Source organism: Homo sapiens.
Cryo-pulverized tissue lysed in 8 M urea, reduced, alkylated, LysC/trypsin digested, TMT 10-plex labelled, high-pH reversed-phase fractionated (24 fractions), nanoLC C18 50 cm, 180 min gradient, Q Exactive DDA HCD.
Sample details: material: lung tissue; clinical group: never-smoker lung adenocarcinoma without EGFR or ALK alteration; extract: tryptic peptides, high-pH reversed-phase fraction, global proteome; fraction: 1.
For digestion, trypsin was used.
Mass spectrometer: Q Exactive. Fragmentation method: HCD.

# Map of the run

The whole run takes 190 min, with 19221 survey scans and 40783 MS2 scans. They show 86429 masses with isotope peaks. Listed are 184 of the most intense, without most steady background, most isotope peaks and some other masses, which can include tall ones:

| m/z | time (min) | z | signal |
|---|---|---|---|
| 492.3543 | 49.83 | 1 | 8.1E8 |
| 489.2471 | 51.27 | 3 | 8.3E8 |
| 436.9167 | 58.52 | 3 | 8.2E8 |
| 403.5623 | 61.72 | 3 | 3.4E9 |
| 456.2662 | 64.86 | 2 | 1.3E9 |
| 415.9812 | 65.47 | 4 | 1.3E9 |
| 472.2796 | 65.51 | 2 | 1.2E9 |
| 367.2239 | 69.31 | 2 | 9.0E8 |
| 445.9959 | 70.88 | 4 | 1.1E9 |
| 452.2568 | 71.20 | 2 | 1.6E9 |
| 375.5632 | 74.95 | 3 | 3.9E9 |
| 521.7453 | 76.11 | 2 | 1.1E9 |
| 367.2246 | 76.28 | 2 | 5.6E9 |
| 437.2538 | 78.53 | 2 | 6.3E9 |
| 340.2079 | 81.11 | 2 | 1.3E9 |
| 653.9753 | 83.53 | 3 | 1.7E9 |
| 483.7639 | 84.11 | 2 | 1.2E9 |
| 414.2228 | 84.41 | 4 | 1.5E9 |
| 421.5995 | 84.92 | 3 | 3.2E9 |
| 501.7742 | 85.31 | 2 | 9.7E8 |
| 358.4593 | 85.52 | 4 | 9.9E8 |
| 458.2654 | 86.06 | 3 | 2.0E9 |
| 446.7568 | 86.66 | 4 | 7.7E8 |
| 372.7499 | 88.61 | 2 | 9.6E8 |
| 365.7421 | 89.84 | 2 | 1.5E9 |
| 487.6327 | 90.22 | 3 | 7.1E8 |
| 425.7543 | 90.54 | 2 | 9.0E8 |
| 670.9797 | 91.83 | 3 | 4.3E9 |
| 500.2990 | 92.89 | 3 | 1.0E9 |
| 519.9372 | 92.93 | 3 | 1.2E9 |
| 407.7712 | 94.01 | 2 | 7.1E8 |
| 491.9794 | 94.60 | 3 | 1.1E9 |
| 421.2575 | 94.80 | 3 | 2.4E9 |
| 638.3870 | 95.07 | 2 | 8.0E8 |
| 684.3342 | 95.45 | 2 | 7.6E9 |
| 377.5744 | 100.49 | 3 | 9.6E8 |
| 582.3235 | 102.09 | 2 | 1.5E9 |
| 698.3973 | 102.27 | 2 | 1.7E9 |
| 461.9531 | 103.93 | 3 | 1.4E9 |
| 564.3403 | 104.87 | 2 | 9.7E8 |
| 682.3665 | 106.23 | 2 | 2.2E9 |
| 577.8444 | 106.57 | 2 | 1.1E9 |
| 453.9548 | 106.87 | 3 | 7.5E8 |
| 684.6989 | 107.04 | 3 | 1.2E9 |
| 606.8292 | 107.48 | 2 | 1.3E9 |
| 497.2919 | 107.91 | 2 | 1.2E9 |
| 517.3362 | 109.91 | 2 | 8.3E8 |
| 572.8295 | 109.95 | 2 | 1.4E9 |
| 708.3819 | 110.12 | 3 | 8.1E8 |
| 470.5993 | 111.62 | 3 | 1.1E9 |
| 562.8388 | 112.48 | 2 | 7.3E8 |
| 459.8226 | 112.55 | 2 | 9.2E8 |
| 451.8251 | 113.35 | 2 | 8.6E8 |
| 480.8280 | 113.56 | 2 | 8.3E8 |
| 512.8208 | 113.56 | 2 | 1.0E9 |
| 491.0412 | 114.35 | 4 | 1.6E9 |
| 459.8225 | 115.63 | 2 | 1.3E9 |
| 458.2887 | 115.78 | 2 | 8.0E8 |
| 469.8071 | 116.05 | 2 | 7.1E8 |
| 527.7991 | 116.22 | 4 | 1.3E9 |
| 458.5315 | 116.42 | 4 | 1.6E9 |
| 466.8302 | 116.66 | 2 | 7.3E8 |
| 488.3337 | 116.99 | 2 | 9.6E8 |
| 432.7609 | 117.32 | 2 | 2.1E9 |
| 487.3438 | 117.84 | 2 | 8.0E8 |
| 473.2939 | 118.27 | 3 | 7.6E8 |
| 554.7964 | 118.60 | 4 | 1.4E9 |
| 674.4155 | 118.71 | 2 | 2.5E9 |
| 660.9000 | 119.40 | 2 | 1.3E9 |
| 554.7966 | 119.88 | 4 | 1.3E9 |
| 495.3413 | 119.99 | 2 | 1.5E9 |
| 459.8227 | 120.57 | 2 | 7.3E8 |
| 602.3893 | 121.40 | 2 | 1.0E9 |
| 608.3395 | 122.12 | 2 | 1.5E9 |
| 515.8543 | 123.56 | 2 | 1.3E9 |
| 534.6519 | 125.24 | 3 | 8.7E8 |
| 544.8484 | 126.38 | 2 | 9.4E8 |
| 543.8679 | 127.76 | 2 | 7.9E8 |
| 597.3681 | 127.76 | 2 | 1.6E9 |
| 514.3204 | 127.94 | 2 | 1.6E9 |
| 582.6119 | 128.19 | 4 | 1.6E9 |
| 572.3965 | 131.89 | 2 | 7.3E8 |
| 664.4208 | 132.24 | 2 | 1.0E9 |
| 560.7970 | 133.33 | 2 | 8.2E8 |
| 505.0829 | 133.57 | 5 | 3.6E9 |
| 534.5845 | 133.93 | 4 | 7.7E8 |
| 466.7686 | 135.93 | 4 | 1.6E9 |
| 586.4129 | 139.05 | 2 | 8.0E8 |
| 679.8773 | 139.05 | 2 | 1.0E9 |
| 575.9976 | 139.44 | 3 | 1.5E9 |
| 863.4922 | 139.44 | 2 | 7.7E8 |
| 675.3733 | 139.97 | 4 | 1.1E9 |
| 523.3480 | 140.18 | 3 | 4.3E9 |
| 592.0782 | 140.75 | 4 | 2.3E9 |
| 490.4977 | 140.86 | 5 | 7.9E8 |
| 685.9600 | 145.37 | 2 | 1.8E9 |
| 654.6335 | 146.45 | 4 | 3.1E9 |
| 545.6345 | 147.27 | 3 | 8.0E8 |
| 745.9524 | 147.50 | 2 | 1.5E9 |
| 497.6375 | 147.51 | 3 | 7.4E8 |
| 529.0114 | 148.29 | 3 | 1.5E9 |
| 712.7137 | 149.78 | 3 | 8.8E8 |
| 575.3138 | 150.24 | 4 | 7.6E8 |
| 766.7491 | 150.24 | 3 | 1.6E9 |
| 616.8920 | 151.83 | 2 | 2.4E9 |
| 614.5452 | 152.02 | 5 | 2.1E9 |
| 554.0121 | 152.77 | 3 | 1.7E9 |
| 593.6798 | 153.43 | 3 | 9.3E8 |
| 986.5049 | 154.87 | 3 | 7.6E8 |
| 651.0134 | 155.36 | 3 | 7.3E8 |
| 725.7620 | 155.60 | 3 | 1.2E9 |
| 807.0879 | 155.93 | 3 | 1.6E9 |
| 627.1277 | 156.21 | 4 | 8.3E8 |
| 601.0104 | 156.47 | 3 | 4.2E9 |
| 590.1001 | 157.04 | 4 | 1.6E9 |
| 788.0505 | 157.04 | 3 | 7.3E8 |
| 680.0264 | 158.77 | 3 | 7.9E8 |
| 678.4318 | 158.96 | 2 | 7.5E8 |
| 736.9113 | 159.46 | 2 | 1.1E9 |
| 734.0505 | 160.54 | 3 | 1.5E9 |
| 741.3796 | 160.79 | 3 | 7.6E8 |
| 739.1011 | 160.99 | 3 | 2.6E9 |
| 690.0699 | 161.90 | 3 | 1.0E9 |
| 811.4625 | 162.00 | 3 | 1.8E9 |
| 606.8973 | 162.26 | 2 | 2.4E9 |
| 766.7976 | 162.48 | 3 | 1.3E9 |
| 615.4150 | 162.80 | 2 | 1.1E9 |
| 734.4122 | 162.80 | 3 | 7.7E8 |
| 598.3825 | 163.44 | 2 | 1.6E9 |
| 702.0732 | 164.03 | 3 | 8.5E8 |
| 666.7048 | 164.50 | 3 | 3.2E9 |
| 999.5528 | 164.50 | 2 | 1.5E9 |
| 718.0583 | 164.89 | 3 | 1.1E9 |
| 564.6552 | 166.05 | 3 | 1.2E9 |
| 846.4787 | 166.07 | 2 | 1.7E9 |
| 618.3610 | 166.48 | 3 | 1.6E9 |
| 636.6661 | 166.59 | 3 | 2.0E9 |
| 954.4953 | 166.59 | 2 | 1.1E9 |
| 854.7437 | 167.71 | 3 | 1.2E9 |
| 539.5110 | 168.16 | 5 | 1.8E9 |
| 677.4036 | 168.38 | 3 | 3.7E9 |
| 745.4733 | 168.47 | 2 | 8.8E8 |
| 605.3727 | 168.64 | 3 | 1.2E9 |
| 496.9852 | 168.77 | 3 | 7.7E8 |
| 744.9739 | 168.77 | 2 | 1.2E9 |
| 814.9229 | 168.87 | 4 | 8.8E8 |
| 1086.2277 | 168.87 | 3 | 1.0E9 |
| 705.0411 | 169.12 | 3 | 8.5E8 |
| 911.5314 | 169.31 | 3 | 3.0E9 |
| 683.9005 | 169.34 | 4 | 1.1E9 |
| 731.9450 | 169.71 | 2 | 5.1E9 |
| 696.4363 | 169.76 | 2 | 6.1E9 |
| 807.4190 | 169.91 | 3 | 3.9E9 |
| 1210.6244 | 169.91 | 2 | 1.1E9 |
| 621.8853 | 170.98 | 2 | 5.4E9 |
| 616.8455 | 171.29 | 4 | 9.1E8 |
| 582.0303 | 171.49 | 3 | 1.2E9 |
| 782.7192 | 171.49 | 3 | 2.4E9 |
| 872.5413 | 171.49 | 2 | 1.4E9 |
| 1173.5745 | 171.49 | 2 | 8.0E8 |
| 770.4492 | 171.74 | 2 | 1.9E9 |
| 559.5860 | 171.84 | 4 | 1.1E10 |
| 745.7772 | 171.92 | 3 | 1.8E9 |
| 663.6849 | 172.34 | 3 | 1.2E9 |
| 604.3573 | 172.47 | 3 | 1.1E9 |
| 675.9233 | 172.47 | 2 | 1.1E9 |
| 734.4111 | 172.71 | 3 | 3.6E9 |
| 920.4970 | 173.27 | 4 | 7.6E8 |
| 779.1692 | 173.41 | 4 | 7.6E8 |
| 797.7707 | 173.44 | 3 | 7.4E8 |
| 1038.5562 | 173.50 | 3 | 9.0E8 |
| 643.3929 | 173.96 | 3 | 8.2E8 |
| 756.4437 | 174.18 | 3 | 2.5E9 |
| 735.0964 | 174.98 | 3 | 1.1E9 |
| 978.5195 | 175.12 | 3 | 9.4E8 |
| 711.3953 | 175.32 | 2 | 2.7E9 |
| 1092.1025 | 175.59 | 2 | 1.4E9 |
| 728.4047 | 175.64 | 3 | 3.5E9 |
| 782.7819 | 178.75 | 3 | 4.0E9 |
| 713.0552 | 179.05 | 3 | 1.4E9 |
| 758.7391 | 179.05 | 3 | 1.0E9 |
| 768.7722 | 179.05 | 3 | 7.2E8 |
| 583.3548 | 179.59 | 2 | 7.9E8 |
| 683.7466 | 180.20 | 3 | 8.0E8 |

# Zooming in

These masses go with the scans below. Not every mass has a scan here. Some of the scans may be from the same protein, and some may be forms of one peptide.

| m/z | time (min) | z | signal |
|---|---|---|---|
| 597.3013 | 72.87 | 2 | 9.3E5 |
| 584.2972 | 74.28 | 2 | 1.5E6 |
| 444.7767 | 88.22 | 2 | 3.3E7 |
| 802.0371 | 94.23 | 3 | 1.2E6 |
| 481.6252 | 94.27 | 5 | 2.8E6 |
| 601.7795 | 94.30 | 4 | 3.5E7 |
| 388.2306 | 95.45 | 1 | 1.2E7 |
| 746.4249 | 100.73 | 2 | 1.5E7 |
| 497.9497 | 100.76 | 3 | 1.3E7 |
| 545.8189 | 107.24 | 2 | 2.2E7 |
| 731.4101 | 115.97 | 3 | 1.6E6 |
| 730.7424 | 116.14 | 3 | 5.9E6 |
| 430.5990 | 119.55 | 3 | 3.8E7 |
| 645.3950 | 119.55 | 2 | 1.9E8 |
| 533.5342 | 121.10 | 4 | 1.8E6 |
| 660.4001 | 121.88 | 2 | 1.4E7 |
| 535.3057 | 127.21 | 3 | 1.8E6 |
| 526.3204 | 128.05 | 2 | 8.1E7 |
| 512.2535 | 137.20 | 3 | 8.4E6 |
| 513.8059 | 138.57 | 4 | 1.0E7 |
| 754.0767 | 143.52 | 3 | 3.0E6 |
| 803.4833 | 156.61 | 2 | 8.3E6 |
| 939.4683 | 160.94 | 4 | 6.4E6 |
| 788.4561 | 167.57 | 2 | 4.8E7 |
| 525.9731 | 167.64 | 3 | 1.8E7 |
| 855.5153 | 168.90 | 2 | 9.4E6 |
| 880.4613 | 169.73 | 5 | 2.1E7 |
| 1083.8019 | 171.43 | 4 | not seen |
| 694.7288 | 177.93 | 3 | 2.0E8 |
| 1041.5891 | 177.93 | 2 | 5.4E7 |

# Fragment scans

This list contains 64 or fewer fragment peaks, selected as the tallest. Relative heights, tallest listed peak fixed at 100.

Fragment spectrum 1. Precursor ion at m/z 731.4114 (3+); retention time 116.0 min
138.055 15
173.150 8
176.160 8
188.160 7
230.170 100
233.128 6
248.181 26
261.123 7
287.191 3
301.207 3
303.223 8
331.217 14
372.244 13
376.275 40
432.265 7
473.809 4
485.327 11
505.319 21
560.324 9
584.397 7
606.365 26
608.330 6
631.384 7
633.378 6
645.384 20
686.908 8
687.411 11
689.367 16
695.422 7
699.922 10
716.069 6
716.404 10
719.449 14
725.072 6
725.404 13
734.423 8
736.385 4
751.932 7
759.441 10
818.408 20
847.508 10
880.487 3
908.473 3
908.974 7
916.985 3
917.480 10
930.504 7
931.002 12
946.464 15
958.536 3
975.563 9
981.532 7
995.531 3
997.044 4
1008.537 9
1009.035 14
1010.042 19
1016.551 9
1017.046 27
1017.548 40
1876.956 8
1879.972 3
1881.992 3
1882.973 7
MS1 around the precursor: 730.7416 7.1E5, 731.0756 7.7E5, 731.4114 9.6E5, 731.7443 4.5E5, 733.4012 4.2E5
Ion assignments:
y1 376.275
y2 505.319
y3 606.365
y4 719.449
y5 847.508
y6 975.563
y9++ 686.908
y13++ 930.504
b1 331.217
b2 432.265
b3 560.324
b4 689.367
b5 818.408
b6 946.464
b8++ 608.330
b10++ 736.385
y6-NH3 958.536
a1 303.223
prec-NH3+++ 725.072
cleaved tag 230.170
y9++ M+1 687.411
prec-NH3+++ M+1 725.404
y13++ M+1 931.002
Putative IDs: {"[+229.1629]-TTQEEQLRQQITEK[+229.1629] at M+2": "99%"}
From: Nucleoprotein TPR (TPR, P12270)

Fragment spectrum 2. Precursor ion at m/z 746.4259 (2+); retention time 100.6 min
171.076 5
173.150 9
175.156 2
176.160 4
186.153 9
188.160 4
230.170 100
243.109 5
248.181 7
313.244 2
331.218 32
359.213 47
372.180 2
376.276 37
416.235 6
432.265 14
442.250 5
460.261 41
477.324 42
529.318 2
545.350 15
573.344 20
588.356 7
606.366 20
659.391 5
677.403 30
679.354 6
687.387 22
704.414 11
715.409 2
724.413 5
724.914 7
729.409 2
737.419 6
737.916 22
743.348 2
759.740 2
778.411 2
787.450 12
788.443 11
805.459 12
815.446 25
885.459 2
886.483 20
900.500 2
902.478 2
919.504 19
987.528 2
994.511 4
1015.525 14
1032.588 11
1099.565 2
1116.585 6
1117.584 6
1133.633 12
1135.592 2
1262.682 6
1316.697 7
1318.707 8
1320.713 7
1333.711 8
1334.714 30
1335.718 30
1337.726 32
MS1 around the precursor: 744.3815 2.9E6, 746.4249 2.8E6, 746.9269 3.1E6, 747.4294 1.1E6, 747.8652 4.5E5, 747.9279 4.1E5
Ion assignments:
y1 376.276
y2 477.324
y3 606.366
y4 677.403
y5 805.459
y6 919.504
y7 1032.588
y8 1133.633
b1 359.213
b2 460.261
b3 573.344
b4 687.387
b5 815.446
b6 886.483
b7 1015.525
y3-H2O 588.356
y4-H2O 659.391
y5-H2O 787.450
y5-NH3 788.443
y6-NH3 902.478
b2-H2O 442.250
a1 331.218
a2 432.265
a3 545.350
a7 987.528
prec-H2O++ 737.419
prec-NH3++ 737.916
int. NQ 243.109
cleaved tag 230.170
Putative IDs: {"[+229.1629]-ETLNQAETK[+229.1629]": "99%"}
From: Nucleoprotein TPR (TPR, P12270)

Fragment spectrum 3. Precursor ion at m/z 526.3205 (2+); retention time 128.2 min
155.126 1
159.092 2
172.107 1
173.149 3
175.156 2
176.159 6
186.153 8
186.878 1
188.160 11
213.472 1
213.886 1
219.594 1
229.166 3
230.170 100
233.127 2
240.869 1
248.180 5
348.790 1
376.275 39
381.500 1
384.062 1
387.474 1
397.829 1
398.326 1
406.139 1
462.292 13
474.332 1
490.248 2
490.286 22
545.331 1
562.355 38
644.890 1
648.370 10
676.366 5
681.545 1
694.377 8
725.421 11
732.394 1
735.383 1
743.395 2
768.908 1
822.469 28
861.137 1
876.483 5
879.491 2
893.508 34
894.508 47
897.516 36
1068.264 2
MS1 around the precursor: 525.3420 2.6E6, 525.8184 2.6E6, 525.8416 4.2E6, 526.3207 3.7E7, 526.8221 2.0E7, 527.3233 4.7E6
Ion assignments: -
Putative IDs: not identified

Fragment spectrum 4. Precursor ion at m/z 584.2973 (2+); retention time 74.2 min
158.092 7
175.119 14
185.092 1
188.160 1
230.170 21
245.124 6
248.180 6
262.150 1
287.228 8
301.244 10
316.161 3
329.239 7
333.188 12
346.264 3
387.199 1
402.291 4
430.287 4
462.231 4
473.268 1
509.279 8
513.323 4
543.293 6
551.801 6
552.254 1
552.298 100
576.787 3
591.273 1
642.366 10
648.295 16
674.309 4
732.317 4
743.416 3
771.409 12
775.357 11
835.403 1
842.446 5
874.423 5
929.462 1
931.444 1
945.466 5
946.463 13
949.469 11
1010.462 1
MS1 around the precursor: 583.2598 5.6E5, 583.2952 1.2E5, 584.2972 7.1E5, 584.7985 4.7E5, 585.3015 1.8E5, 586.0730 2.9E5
Ion assignments:
y1 175.119
y2 262.150
y3 333.188
y4 462.231
y5 591.273
b1 329.239
b2 430.287
b5 835.403
y1-NH3 158.092
y2-NH3 245.124
y3-NH3 316.161
y6-CH4SO 674.309
y7-CH4SO 775.357
b3-CH4SO 513.323
b4-CH4SO 642.366
b5-CH4SO 771.409
b6-CH4SO 842.446
a1 301.244
a2 402.291
prec-CH4SO++ 552.298
cleaved tag 230.170
Putative IDs: {"[+229.1629]-VTM[+15.9949]EEASR": "99%"}
From: Choline-phosphate cytidylyltransferase A (PCYT1A, P49585)

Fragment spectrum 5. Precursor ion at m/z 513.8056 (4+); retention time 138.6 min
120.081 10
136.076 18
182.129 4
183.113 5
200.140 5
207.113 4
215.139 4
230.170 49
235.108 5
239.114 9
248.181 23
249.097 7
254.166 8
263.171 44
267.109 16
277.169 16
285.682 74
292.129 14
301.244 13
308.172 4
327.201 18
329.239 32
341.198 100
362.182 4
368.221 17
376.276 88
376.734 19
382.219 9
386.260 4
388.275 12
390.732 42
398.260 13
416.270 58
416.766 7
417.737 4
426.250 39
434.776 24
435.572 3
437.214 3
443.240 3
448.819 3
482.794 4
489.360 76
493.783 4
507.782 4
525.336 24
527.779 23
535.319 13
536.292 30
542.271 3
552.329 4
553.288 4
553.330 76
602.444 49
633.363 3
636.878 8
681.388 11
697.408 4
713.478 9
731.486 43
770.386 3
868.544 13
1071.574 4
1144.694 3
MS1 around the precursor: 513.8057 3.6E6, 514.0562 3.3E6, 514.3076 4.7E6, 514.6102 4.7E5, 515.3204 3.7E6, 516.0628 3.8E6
Ion assignments:
y1 376.276
y2 489.360
y3 602.444
y4 731.486
y5 868.544
y5++ 434.776
y9++ 636.878
b1 329.239
b2 416.270
b3 553.330
b3++ 277.169
b4 681.388
b4++ 341.198
b5++ 390.732
b6++ 426.250
b7++ 507.782
b8 1071.574
b8++ 536.292
y4-H2O 713.478
b2-H2O 398.260
b3-H2O 535.319
b5-NH3++ 382.219
b6-NH3++ 417.737
b8-NH3++ 527.779
a1 301.244
a2 388.275
a3 525.336
int. AY-CO 207.113
int. AY 235.108
int. HE-CO 239.114
int. HE-H2O 249.097
int. HE 267.109
int. AYG 292.129
int. GLH 308.172
int. GLHE 437.214
imm Y 136.076
cleaved tag 230.170
Putative IDs: {"[+229.1629]-VSHQVAYGLHELLK[+229.1629]": "99%"}
From: Golgi-specific brefeldin A-resistance guanine nucleotide exchange factor 1 (GBF1, Q92538)

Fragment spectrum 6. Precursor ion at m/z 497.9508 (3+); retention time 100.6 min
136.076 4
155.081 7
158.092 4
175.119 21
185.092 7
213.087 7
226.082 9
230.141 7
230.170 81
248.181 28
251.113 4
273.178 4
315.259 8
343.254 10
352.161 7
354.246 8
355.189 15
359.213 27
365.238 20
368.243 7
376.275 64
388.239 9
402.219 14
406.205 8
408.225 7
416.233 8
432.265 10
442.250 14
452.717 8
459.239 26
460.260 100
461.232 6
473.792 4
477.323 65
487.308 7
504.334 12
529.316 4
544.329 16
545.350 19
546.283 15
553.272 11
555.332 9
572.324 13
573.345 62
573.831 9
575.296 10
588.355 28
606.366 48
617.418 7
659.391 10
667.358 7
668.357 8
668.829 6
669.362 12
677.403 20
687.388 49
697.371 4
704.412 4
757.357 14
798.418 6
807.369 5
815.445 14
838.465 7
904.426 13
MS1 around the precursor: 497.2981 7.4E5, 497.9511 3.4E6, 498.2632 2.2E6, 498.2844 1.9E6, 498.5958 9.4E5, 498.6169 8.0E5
The same neutral mass as scan 2, at another charge and at about the same time. Recurring here: scan 2's b2, b3, b4, b5, y1, y2, y3 and y4.
Ion assignments:
y1 376.275
y2 477.323
y3 606.366
y4 677.403
b1 359.213
b2 460.260
b3 573.345
b4 687.388
b5 815.445
y3-H2O 588.355
y4-H2O 659.391
b2-H2O 442.250
b3-H2O 555.332
b5-NH3 798.418
a2 432.265
a3 545.350
cleaved tag 230.170
Putative IDs: {"[+229.1629]-ETLNQAETK[+229.1629]": "99%"}
From: Nucleoprotein TPR (TPR, P12270)

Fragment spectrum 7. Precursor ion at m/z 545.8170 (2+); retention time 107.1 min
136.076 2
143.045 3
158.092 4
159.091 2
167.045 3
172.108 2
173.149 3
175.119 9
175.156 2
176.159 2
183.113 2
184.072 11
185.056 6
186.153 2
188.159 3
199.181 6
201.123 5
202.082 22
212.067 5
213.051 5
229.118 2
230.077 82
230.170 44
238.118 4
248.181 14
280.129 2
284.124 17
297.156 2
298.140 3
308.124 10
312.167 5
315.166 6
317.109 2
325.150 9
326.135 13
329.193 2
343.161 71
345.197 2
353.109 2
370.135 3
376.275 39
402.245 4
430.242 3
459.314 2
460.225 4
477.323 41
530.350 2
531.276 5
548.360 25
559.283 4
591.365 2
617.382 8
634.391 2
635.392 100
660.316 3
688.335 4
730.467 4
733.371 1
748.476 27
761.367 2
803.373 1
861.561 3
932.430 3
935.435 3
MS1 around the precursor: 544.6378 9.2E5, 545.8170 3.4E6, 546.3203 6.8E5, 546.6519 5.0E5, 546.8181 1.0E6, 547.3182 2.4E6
Ion assignments:
y1 376.275
y2 477.323
y3 548.360
y4 635.392
y5 748.476
y6 861.561
b2 230.077
b3 343.161
y2-H2O 459.314
y3-H2O 530.350
y4-H2O 617.382
y5-H2O 730.467
b2-H2O 212.067
b2-NH3 213.051
b3-H2O 325.150
b3-NH3 326.135
a2 202.082
a3 315.166
int. IS-H2O 183.113
int. IS 201.123
int. DL 229.118
cleaved tag 230.170
Putative IDs: {"NDLISATK[+229.1629]": "65%", "NDLLSATK[+229.1629]": "30%"}
From: Nucleoprotein TPR (TPR, P12270) (or a close relative)

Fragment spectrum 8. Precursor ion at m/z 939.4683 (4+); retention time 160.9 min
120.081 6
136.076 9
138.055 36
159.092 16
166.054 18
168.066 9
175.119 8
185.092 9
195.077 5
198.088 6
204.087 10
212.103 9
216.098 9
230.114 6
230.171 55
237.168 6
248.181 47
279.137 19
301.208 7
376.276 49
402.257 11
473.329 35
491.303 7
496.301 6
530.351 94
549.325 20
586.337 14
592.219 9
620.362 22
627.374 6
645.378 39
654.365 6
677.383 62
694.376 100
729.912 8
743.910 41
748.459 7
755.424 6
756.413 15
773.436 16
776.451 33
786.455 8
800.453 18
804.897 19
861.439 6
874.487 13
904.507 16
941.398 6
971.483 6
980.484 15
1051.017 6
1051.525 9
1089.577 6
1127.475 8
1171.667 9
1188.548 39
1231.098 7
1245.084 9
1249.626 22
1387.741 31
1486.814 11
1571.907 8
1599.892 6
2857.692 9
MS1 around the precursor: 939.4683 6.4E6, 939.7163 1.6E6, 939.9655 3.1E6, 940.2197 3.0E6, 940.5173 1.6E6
Ion assignments:
y1 376.276
y2 473.329
y2++ 237.168
y3 530.351
y4 645.378
y5 773.436
y6 874.487
y8 1089.577
b1 301.208
b2 402.257
b3 549.325
b4 620.362
b5 677.383
b6 776.451
b7 904.507
b10 1249.626
y5-H2O 755.424
y5-NH3 756.413
y19-NH3++ 1245.084
a6 748.459
int. NT-H2O 198.088
int. QT-H2O 212.103
int. NT 216.098
int. QT 230.114
imm F 120.081
imm W 159.092
cleaved tag 230.171
Putative IDs: {"[+229.1629]-ATFAGVQTEDWGQFM[+15.9949]HIC[+57.0215]DIINTTQDGPK[+229.1629]": "90%"}
From: TOM1-like protein 1 (TOM1L1, O75674)

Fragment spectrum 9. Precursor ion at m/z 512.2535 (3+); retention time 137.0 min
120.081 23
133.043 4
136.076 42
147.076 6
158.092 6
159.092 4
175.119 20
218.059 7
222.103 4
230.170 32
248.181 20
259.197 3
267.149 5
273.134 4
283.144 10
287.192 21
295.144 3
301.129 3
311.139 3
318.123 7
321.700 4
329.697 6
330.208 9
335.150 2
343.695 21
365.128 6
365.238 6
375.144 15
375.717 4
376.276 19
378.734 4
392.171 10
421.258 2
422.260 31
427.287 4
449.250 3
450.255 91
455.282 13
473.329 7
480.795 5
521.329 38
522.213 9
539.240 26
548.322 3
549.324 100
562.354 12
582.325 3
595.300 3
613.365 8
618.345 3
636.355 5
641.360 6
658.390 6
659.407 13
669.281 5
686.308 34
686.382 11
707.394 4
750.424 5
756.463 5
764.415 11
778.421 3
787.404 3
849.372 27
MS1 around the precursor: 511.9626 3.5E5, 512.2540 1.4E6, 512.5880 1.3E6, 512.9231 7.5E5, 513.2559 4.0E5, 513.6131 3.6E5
Ion assignments:
y1 175.119
y2 335.150
y3 392.171
y4 539.240
y5 686.308
y6 849.372
b1 287.192
b2 450.255
b3 549.324
b4 686.382
b4++ 343.695
y1-NH3 158.092
y2-NH3 318.123
y3-NH3 375.144
y4-NH3 522.213
y5-NH3 669.281
a1 259.197
a2 422.260
a3 521.329
a4 658.390
int. GC[+57.0215] 218.059
int. FF-CO 267.149
int. HY-CO 273.134
int. YF-CO 283.144
int. FF 295.144
int. HY 301.129
int. YF 311.139
int. FGC[+57.0215] 365.128
imm F 120.081
imm C(cam) 133.043
imm Y 136.076
cleaved tag 230.170
Putative IDs: {"[+229.1629]-GYVHYFFGC[+57.0215]R": "99%"}
From: Sulfhydryl oxidase 1 (QSOX1, O00391)

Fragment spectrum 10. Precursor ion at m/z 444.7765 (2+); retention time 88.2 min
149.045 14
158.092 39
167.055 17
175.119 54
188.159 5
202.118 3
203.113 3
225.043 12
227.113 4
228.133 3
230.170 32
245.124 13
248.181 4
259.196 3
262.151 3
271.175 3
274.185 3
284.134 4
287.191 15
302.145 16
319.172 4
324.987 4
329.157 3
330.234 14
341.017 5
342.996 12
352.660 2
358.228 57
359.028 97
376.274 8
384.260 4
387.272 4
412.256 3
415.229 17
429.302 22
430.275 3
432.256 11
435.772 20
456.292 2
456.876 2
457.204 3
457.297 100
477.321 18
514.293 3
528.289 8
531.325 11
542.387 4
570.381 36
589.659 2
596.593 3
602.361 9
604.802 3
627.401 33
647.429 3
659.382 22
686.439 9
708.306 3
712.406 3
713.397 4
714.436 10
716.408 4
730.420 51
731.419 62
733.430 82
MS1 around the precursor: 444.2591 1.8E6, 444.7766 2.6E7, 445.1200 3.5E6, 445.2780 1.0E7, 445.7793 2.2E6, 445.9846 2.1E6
Ion assignments:
y1 175.119
y2 262.151
y3 319.172
y4 432.256
y5 531.325
y6 602.361
b1 287.191
b2 358.228
b3 457.297
b4 570.381
b5 627.401
b6 714.436
y1-NH3 158.092
y2-NH3 245.124
y3-NH3 302.145
y4-NH3 415.229
y5-NH3 514.293
a1 259.196
a2 330.234
a3 429.302
a4 542.387
a6 686.439
prec-H2O++ 435.772
cleaved tag 230.170
Putative IDs: {"[+229.1629]-GAVLGSR": "99%"}
From: Sulfhydryl oxidase 1 (QSOX1, O00391)

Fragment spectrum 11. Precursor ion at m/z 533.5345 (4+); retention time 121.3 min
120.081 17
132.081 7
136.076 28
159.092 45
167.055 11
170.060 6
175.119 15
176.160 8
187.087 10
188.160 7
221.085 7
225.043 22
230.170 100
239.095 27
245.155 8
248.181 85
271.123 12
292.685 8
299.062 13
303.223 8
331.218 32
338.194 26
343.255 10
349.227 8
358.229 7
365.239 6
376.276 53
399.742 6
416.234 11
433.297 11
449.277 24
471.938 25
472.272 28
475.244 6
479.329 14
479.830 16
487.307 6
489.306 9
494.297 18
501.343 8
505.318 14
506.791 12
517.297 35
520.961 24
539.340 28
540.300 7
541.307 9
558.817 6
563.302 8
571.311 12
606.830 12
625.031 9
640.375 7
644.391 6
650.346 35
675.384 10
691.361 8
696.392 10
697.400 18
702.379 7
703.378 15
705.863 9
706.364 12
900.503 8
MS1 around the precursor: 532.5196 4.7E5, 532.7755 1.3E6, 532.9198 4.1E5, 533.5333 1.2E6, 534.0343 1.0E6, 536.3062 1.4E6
Ion assignments:
y1 376.276
y2 505.318
y4++ 399.742
y5++ 449.277
y6++ 506.791
y6+++ 338.194
y7++ 571.311
y8++ 606.830
y9++ 650.346
b1 331.218
b2 517.297
b3 703.378
y2-H2O 487.307
y3-NH3 644.391
y10-NH3++ 705.863
a1 303.223
a2 489.306
a3 675.384
imm W 159.092
cleaved tag 230.170
y10-NH3++ M+1 706.364
Putative IDs: {"[+229.1629]-TWWQSAEDVHREK[+229.1629] at M+1": "99%"}
From: Netrin-4 (NTN4, Q9HB63)

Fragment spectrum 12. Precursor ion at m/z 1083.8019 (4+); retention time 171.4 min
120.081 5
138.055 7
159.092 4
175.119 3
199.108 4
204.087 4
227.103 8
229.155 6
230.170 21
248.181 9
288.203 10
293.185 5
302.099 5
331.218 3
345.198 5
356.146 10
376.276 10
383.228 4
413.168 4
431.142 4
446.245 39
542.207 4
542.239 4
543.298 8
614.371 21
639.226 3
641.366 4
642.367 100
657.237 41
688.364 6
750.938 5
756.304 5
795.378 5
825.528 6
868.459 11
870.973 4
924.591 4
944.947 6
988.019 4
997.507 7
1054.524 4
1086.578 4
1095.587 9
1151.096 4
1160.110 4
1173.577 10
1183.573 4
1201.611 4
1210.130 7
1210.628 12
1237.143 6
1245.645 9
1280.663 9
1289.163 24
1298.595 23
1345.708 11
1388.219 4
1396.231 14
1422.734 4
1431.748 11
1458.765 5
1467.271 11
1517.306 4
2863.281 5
Ion assignments:
y1 376.276
y10++ 750.938
y14++ 988.019
y18++ 1210.130
y19++ 1245.645
y20++ 1289.163
y21++ 1345.708
y22++ 1396.231
y23++ 1431.748
y24++ 1467.271
b1 331.218
b2 446.245
b3 543.298
b4 642.367
b6 868.459
b7 997.507
b8 1054.524
b9 1183.573
b10 1298.595
y12-H2O++ 870.973
y16-NH3++ 1086.578
y17-NH3++ 1151.096
y18-NH3++ 1201.611
y19-NH3++ 1237.143
y23-H2O++ 1422.734
y24-NH3++ 1458.765
a4 614.371
int. PE-CO 199.108
int. PE 227.103
int. GED 302.099
int. PEE 356.146
int. PEEG 413.168
int. EGED 431.142
int. PEEGE 542.207
int. PEEGED 657.237
cleaved tag 230.170
y18++ M+1 1210.628
Putative IDs: {"[+229.1629]-TDPVPEEGEDVAATISATETLSEEEQEELRRELAK[+229.1629] at M+2": "99%"}
From: Tumor protein D52 (TPD52, P55327)

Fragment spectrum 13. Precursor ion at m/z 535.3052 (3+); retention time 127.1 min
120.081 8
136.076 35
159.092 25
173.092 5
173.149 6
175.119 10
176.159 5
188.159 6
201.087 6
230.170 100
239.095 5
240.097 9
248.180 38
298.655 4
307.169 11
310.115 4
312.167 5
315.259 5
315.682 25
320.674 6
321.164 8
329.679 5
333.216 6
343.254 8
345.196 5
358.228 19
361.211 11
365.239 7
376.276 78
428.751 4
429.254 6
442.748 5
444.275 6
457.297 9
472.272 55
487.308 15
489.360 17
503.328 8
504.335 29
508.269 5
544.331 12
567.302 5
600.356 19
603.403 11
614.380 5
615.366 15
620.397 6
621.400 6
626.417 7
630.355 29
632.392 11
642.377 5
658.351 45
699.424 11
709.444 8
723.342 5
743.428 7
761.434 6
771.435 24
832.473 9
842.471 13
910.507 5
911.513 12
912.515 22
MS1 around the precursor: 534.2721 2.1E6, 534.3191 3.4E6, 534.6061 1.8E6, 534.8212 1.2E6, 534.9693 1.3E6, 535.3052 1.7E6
Ion assignments:
y1 376.276
y2 504.335
y3 632.392
y4 761.434
y5 832.473
b1 358.228
b2 472.272
b3 658.351
b4 771.435
b5 842.471
y2-NH3 487.308
y3-H2O 614.380
y3-NH3 615.366
y4-H2O 743.428
a2 444.275
a3 630.355
int. AE-CO 173.092
int. AE 201.087
imm W 159.092
cleaved tag 230.170
Putative IDs: {"[+229.1629]-QNWLAEQQK[+229.1629] at M+1": "99%"}
From: Guanylate-binding protein 5 (GBP5, Q96PP8)

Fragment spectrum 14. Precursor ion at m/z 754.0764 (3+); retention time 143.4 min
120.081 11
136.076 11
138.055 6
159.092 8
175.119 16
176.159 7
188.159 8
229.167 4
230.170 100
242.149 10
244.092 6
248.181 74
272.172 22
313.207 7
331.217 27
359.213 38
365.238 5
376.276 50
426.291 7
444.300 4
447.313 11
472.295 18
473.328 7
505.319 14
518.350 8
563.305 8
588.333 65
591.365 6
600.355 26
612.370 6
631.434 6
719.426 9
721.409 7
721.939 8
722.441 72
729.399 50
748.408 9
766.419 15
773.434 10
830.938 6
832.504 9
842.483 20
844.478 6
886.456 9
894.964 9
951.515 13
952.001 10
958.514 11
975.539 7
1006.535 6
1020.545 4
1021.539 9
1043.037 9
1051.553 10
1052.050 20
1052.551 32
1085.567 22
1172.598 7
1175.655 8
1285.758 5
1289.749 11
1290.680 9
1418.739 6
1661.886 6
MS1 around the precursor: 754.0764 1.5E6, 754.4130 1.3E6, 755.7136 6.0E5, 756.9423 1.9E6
Ion assignments:
y1 376.276
y2 505.319
y3++ 331.217
y6 975.539
y8 1175.655
y8++ 588.333
y9 1290.680
y10 1418.739
y11++ 766.419
y12++ 830.938
y13++ 894.964
y14++ 951.515
b1 359.213
b2 472.295
b3 600.355
b4 729.399
b5 842.483
b7 1085.567
b8 1172.598
y4-NH3 773.434
y5-NH3 844.478
y6-NH3 958.514
y13-NH3++ 886.456
a2 444.300
prec-NH3+++ 748.408
int. LQ 242.149
int. QD 244.092
cleaved tag 230.170
Putative IDs: {"[+229.1629]-ELQELQDSLNAEREK[+229.1629]": "99%"}
From: Nucleoprotein TPR (TPR, P12270)

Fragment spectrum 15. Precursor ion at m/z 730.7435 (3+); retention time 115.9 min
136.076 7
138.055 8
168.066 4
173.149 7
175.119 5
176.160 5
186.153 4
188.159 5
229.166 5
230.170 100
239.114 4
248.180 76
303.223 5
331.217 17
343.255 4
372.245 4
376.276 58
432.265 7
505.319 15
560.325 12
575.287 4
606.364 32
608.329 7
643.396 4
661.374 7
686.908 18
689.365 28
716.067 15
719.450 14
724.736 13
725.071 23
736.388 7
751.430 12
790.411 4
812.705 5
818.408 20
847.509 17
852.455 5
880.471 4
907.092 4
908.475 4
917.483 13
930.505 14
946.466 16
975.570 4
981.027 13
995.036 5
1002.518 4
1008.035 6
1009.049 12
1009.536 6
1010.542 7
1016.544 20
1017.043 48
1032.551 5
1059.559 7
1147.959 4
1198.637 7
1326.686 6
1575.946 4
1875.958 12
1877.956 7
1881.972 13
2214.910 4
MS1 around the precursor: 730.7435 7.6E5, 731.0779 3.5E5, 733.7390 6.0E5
Ion assignments:
y1 376.276
y2 505.319
y3 606.364
y4 719.450
y5 847.509
y6 975.570
y9++ 686.908
y10++ 751.430
y13++ 930.505
b1 331.217
b2 432.265
b3 560.325
b4 689.365
b5 818.408
b6 946.466
b7 1059.559
b8++ 608.329
b10++ 736.388
b9-NH3 1326.686
a1 303.223
a4 661.374
a5 790.411
prec-H2O+++ 724.736
prec-NH3+++ 725.071
cleaved tag 230.170
Putative IDs: {"[+229.1629]-TTQEEQLRQQITEK[+229.1629]": "99%"}
From: Nucleoprotein TPR (TPR, P12270)

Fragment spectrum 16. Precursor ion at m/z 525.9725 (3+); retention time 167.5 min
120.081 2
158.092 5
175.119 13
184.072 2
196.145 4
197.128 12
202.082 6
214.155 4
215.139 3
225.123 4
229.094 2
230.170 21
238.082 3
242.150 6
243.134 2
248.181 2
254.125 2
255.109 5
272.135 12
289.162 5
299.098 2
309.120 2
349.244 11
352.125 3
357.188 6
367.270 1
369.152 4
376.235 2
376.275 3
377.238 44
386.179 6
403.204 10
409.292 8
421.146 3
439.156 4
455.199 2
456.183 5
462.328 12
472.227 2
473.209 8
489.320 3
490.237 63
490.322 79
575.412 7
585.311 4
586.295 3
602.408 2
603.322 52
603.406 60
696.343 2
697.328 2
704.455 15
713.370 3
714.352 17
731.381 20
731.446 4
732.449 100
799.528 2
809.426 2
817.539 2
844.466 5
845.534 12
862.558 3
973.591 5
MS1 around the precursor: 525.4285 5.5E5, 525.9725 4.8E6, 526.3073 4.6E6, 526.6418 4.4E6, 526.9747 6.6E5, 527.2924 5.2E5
Ion assignments:
y1 175.119
y2 289.162
y3 403.204
y4 490.237
y5 603.322
y6 731.381
y7 844.466
b1 377.238
b2 490.322
b3 603.406
b4 732.449
b5 845.534
b6 973.591
y1-NH3 158.092
y2-NH3 272.135
y3-NH3 386.179
y4-H2O 472.227
y4-NH3 473.209
y5-H2O 585.311
y5-NH3 586.295
y6-H2O 713.370
y6-NH3 714.352
y6-H2O++ 357.188
a1 349.244
a2 462.328
a3 575.412
a4 704.455
a5 817.539
int. SN-H2O 184.072
int. SN 202.082
int. LQ-CO 214.155
int. LE-CO 215.139
int. LE-H2O 225.123
int. NN 229.094
int. LQ 242.150
int. LE 243.134
imm F 120.081
cleaved tag 230.170
Putative IDs: {"[+229.1629]-FLLELQISNNR": "99%"}
From: Ribonuclease inhibitor (RNH1, P13489)

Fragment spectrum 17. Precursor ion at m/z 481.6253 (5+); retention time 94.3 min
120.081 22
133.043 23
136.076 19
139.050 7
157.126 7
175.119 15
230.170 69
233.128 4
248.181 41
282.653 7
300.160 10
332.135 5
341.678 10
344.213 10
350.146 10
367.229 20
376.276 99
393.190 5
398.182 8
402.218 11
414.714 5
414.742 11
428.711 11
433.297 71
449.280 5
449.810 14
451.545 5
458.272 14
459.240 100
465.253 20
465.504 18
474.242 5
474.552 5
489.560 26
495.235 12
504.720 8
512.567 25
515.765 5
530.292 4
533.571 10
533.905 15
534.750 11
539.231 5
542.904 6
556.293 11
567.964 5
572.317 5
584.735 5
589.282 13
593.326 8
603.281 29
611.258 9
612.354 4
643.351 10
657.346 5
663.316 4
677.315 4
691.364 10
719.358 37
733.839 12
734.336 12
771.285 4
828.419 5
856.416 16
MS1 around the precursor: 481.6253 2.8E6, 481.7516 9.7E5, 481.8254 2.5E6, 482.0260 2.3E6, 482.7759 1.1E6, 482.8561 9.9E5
Ion assignments:
y1 376.276
y2 433.297
y3 593.326
b1 344.213
b2 459.240
b3 556.293
b4 719.358
b5 856.416
b5++ 428.711
b7++ 534.750
b8++ 603.281
b9+++ 451.545
b10++ 733.839
b10+++ 489.560
b11+++ 542.904
a4 691.364
a5 828.419
int. HPD 350.146
int. PYH 398.182
int. PYHP 495.235
int. PDHFN 611.258
int. PDHFNC[+57.0215] 771.285
imm F 120.081
imm C(cam) 133.043
imm Y 136.076
cleaved tag 230.170
b10++ M+1 734.336
Putative IDs: {"[+229.1629]-NDPYHPDHFNC[+57.0215]ANC[+57.0215]GK[+229.1629]": "99%"}
From: LIM and senescent cell antigen-like-containing domain protein 1 (LIMS1, P48059)

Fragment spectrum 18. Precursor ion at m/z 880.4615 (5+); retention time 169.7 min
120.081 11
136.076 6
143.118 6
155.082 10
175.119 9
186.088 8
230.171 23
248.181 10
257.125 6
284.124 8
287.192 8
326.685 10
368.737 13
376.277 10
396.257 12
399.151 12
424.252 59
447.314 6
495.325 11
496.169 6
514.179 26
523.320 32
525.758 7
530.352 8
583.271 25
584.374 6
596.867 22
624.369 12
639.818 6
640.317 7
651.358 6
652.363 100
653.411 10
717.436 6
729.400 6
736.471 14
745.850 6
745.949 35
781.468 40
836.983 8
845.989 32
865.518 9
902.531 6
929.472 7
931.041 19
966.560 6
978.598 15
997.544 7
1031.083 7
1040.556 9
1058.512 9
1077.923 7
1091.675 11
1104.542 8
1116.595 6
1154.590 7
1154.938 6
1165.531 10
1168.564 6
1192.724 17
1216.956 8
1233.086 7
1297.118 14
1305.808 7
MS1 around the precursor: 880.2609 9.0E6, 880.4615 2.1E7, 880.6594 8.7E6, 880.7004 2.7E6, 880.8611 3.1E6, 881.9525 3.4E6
Ion assignments:
y1 175.119
y4 736.471
y4++ 368.737
y5 865.518
y6 978.598
y7 1091.675
y8 1192.724
y8++ 596.867
y9 1305.808
y9++ 653.411
y10++ 717.436
y11++ 745.949
y12++ 781.468
y13++ 845.989
y14++ 902.531
y15++ 931.041
y16++ 966.560
y17++ 1031.083
y27+++ 1077.923
b1 287.192
b2 424.252
b3 523.320
b4 652.363
b4++ 326.685
b8++ 525.758
b9 1165.531
b9++ 583.271
b10++ 639.818
b19++ 1168.564
b20++ 1233.086
b22++ 1297.118
y13-H2O++ 836.983
b12-H2O++ 745.850
a2 396.257
a3 495.325
a4 624.369
int. PG 155.082
int. GQ 186.088
int. AGQ 257.125
int. EPG 284.124
int. PGED 399.151
int. PGEDD 514.179
imm F 120.081
cleaved tag 230.171
b10++ M+1 640.317
Putative IDs: {"[+229.1629]-GHVEPGEDDLETALRETQEEAGIEAGQLTIIEGFK[+229.1629]R at M+2": "99%"}
From: Bis(5'-nucleosyl)-tetraphosphatase [asymmetrical] (NUDT2, P50583)

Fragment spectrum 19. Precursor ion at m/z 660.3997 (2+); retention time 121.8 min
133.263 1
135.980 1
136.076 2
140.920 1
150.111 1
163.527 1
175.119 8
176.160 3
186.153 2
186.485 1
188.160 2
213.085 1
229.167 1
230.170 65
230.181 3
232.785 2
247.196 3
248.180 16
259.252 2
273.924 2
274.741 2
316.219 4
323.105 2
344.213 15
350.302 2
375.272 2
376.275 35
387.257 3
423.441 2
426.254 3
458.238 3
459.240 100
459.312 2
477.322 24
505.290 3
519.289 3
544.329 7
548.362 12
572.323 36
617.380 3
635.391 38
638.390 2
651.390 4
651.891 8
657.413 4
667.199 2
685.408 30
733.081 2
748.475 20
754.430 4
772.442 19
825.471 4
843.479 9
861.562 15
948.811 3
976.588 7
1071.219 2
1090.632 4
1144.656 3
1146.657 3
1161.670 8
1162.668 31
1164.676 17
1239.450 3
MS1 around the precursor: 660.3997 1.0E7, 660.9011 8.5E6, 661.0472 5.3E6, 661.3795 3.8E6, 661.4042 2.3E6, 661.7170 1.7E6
Ion assignments:
y1 376.275
y2 477.322
y3 548.362
y4 635.391
y5 748.475
y6 861.562
y7 976.588
b1 344.213
b2 459.240
b3 572.323
b4 685.408
b5 772.442
b6 843.479
y2-H2O 459.312
y4-H2O 617.380
b5-H2O 754.430
b6-H2O 825.471
a1 316.219
a3 544.329
a4 657.413
prec-H2O++ 651.390
prec-NH3++ 651.891
cleaved tag 230.170
Putative IDs: {"[+229.1629]-NDLISATK[+229.1629]": "50%", "[+229.1629]-NDLLSATK[+229.1629]": "50%"}
From: Nucleoprotein TPR (TPR, P12270) (or a close relative)

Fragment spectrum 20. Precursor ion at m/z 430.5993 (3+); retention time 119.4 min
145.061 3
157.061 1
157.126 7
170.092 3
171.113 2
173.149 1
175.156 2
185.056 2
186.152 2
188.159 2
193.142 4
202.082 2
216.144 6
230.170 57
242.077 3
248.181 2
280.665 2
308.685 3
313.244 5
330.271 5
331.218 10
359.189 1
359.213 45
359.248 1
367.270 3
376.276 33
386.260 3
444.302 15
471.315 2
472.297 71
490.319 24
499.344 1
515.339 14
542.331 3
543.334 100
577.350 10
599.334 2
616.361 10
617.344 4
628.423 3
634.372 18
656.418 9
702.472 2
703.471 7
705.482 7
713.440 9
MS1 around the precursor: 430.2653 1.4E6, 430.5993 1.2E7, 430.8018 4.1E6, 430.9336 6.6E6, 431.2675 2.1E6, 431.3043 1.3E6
Ion assignments:
y1 376.276
y2 490.319
y3 577.350
y4 634.372
b1 359.213
b2 472.297
b3 543.334
b4 656.418
b5 713.440
y1-NH3 359.248
y3-NH3++ 280.665
y4-H2O 616.361
y4-NH3 617.344
y4-H2O++ 308.685
a1 331.218
a2 444.302
a3 515.339
a4 628.423
int. GS 145.061
int. LG 171.113
int. SN 202.082
cleaved tag 230.170
Putative IDs: {"[+229.1629]-ELALGSNK[+229.1629]": "99%"}
From: Ribonuclease inhibitor (RNH1, P13489)

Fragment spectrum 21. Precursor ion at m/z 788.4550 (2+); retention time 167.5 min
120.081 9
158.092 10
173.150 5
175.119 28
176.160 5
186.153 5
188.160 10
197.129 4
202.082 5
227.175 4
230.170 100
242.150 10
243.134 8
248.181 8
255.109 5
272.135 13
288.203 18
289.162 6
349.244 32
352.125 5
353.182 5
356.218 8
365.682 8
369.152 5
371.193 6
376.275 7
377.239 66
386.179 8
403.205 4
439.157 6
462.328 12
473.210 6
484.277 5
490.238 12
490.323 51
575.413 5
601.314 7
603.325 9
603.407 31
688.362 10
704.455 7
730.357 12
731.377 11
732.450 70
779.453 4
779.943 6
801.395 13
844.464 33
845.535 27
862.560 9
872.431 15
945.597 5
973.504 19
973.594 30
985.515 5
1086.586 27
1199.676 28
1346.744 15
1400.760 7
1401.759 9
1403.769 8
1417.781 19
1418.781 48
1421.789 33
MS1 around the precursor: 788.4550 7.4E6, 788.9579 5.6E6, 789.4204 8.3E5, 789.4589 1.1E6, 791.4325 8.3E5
Same neutral mass as scan 16, in a different charge state and at about the same time. Recurring here: scan 16's b6, y1, y2, y3, y4, y5, y6 and y7.
Ion assignments:
y1 175.119
y2 289.162
y3 403.205
y4 490.238
y5 603.325
y6 731.377
y7 844.464
y8 973.504
y9 1086.586
y10 1199.676
b1 377.239
b2 490.323
b3 603.407
b4 732.450
b5 845.535
b6 973.594
y1-NH3 158.092
y2-NH3 272.135
y3-NH3 386.179
y4-NH3 473.210
a1 349.244
a2 462.328
a3 575.413
a4 704.455
a6 945.597
prec-H2O++ 779.453
prec-NH3++ 779.943
int. SN 202.082
int. LL 227.175
int. LQ 242.150
int. LE 243.134
int. ELQ-H2O 353.182
int. LLE 356.218
int. ELQ 371.193
int. LELQ 484.277
imm F 120.081
cleaved tag 230.170
Putative IDs: {"[+229.1629]-FLLELQISNNR": "99%"}
From: Ribonuclease inhibitor (RNH1, P13489)

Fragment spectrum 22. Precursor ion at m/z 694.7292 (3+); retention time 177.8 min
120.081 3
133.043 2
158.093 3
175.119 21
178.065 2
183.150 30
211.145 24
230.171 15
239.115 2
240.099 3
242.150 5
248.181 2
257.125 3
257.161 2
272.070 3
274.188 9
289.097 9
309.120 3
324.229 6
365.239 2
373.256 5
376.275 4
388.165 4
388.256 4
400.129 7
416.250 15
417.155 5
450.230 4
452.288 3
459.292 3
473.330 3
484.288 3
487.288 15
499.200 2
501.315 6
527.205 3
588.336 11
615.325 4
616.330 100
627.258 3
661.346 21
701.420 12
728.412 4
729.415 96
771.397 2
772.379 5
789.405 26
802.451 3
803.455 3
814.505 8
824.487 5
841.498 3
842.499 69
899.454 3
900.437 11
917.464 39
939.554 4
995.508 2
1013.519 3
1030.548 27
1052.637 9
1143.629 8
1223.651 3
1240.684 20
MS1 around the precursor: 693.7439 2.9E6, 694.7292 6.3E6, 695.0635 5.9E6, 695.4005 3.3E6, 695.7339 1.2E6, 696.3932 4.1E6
Ion assignments:
y1 175.119
y2 274.188
y3 373.256
y4 501.315
y5 661.346
y6 789.405
y7 917.464
y8 1030.548
y9 1143.629
y10 1240.684
b1 416.250
b2 487.288
b3 616.330
b4 729.415
b5 842.499
b6 939.554
b7 1052.637
y1-NH3 158.093
y2-NH3 257.161
y4-NH3 484.288
y6-NH3 772.379
y7-NH3 900.437
y8-NH3 1013.519
y10-NH3 1223.651
b5-H2O 824.487
a1 388.256
a2 459.292
a3 588.336
a4 701.420
a5 814.505
int. LP-CO 183.150
int. LP 211.145
int. LQ 242.150
int. QQ 257.125
int. QC[+57.0215] 289.097
int. LLP 324.229
int. C[+57.0215]QV 388.165
int. QQC[+57.0215] 417.155
int. PLLQ 452.288
imm C(cam) 133.043
cleaved tag 230.171
Putative IDs: {"[+229.1629]-WAELLPLLQQC[+57.0215]QVVR": "99%"}
From: Ribonuclease inhibitor (RNH1, P13489)

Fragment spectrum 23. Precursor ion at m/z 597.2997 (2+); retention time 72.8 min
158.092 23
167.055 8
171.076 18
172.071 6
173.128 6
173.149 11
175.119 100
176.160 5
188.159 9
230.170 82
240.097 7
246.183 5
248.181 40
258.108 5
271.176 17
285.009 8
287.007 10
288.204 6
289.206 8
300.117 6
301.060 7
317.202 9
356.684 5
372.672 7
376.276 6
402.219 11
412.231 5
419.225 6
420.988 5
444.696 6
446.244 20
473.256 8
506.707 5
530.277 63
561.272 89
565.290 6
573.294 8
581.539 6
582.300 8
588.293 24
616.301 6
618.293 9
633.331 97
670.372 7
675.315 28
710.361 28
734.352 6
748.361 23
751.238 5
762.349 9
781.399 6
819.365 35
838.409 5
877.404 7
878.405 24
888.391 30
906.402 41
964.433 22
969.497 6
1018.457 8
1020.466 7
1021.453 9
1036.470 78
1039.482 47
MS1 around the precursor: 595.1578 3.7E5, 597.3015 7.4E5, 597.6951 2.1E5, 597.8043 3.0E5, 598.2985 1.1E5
Ion assignments:
y1 175.119
y2 288.204
y7 633.331
y8 748.361
y9 877.404
b1 317.202
b2 446.244
b3 561.272
b4 618.293
b5 675.315
b6 762.349
b7 819.365
b8 906.402
y1-NH3 158.092
y2-NH3 271.176
y7-NH3 616.301
b8-H2O 888.391
a1 289.206
a6 734.352
a8 878.405
prec-H2O++ 588.293
cleaved tag 230.170
Putative IDs: {"[+229.1629]-SEN[+0.9840]GGSGSLR": "99%"}
From: F-BAR domain only protein 2 (FCHO2, Q0JRZ9)

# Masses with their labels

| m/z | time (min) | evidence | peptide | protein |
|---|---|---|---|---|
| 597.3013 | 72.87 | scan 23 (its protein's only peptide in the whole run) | [+229.1629]-SEN[+0.9840]GGSGSLR | FCHO2 (rests on one peptide) |
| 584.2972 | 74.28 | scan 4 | [+229.1629]-VTM[+15.9949]EEASR | PCYT1A |
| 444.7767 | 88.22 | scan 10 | [+229.1629]-GAVLGSR | QSOX1 |
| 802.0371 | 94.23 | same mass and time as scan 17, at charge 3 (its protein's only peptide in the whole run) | [+229.1629]-NDPYHPDHFNC[+57.0215]ANC[+57.0215]GK[+229.1629] | LIMS1 (rests on one peptide) |
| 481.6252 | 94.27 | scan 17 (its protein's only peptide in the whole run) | [+229.1629]-NDPYHPDHFNC[+57.0215]ANC[+57.0215]GK[+229.1629] | LIMS1 (rests on one peptide) |
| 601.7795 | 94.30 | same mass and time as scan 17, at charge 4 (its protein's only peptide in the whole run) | [+229.1629]-NDPYHPDHFNC[+57.0215]ANC[+57.0215]GK[+229.1629] | LIMS1 (rests on one peptide) |
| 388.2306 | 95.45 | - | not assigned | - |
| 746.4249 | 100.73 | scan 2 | [+229.1629]-ETLNQAETK[+229.1629] | TPR |
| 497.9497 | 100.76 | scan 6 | [+229.1629]-ETLNQAETK[+229.1629] | TPR |
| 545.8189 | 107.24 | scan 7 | NDLISATK[+229.1629] (I or L uncertain) | TPR (or a close relative) |
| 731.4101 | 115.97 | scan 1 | [+229.1629]-TTQEEQLRQQITEK[+229.1629] at M+2 | TPR |
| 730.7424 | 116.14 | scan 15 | [+229.1629]-TTQEEQLRQQITEK[+229.1629] | TPR |
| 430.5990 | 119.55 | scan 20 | [+229.1629]-ELALGSNK[+229.1629] | RNH1 |
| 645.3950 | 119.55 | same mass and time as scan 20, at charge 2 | [+229.1629]-ELALGSNK[+229.1629] | RNH1 |
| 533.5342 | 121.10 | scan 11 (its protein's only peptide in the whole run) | [+229.1629]-TWWQSAEDVHREK[+229.1629] at M+1 | NTN4 (rests on one peptide) |
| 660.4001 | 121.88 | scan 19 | [+229.1629]-NDLISATK[+229.1629] (I or L uncertain) | TPR (or a close relative) |
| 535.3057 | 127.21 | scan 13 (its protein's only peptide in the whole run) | [+229.1629]-QNWLAEQQK[+229.1629] at M+1 | GBP5 (rests on one peptide) |
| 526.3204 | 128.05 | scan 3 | not assigned | - |
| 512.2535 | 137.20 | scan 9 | [+229.1629]-GYVHYFFGC[+57.0215]R | QSOX1 |
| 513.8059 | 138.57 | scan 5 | [+229.1629]-VSHQVAYGLHELLK[+229.1629] | GBF1 |
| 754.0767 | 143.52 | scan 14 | [+229.1629]-ELQELQDSLNAEREK[+229.1629] | TPR |
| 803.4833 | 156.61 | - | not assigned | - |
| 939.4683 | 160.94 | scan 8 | [+229.1629]-ATFAGVQTEDWGQFM[+15.9949]HIC[+57.0215]DIINTTQDGPK[+229.1629] | TOM1L1 |
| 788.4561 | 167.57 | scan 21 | [+229.1629]-FLLELQISNNR | RNH1 |
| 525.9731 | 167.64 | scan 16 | [+229.1629]-FLLELQISNNR | RNH1 |
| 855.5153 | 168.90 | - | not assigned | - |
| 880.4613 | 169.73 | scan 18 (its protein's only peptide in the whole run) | [+229.1629]-GHVEPGEDDLETALRETQEEAGIEAGQLTIIEGFK[+229.1629]R at M+2 | NUDT2 (rests on one peptide) |
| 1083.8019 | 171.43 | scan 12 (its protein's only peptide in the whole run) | [+229.1629]-TDPVPEEGEDVAATISATETLSEEEQEELRRELAK[+229.1629] at M+2 | TPD52 (rests on one peptide) |
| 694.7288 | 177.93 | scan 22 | [+229.1629]-WAELLPLLQQC[+57.0215]QVVR | RNH1 |
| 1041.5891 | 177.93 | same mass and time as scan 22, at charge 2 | [+229.1629]-WAELLPLLQQC[+57.0215]QVVR | RNH1 |

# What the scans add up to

- Scans 1, 2, 6, 7, 14, 15 and 19: 4 peptides of Nucleoprotein TPR (TPR, P12270). These scans cover residues 357-364, 1234-1248, 1481-1489 and 1536-1549 of its 2363 residues. 1 of the peptides could also come from a close relative.
- Scans 9 and 10: 2 peptides of Sulfhydryl oxidase 1 (QSOX1, O00391). These scans cover residues 52-58 and 441-450 of its 747 residues.
- Scans 16, 20, 21 and 22: 3 peptides of Ribonuclease inhibitor (RNH1, P13489). These scans cover residues 20-34, 231-238 and 342-352 of its 461 residues.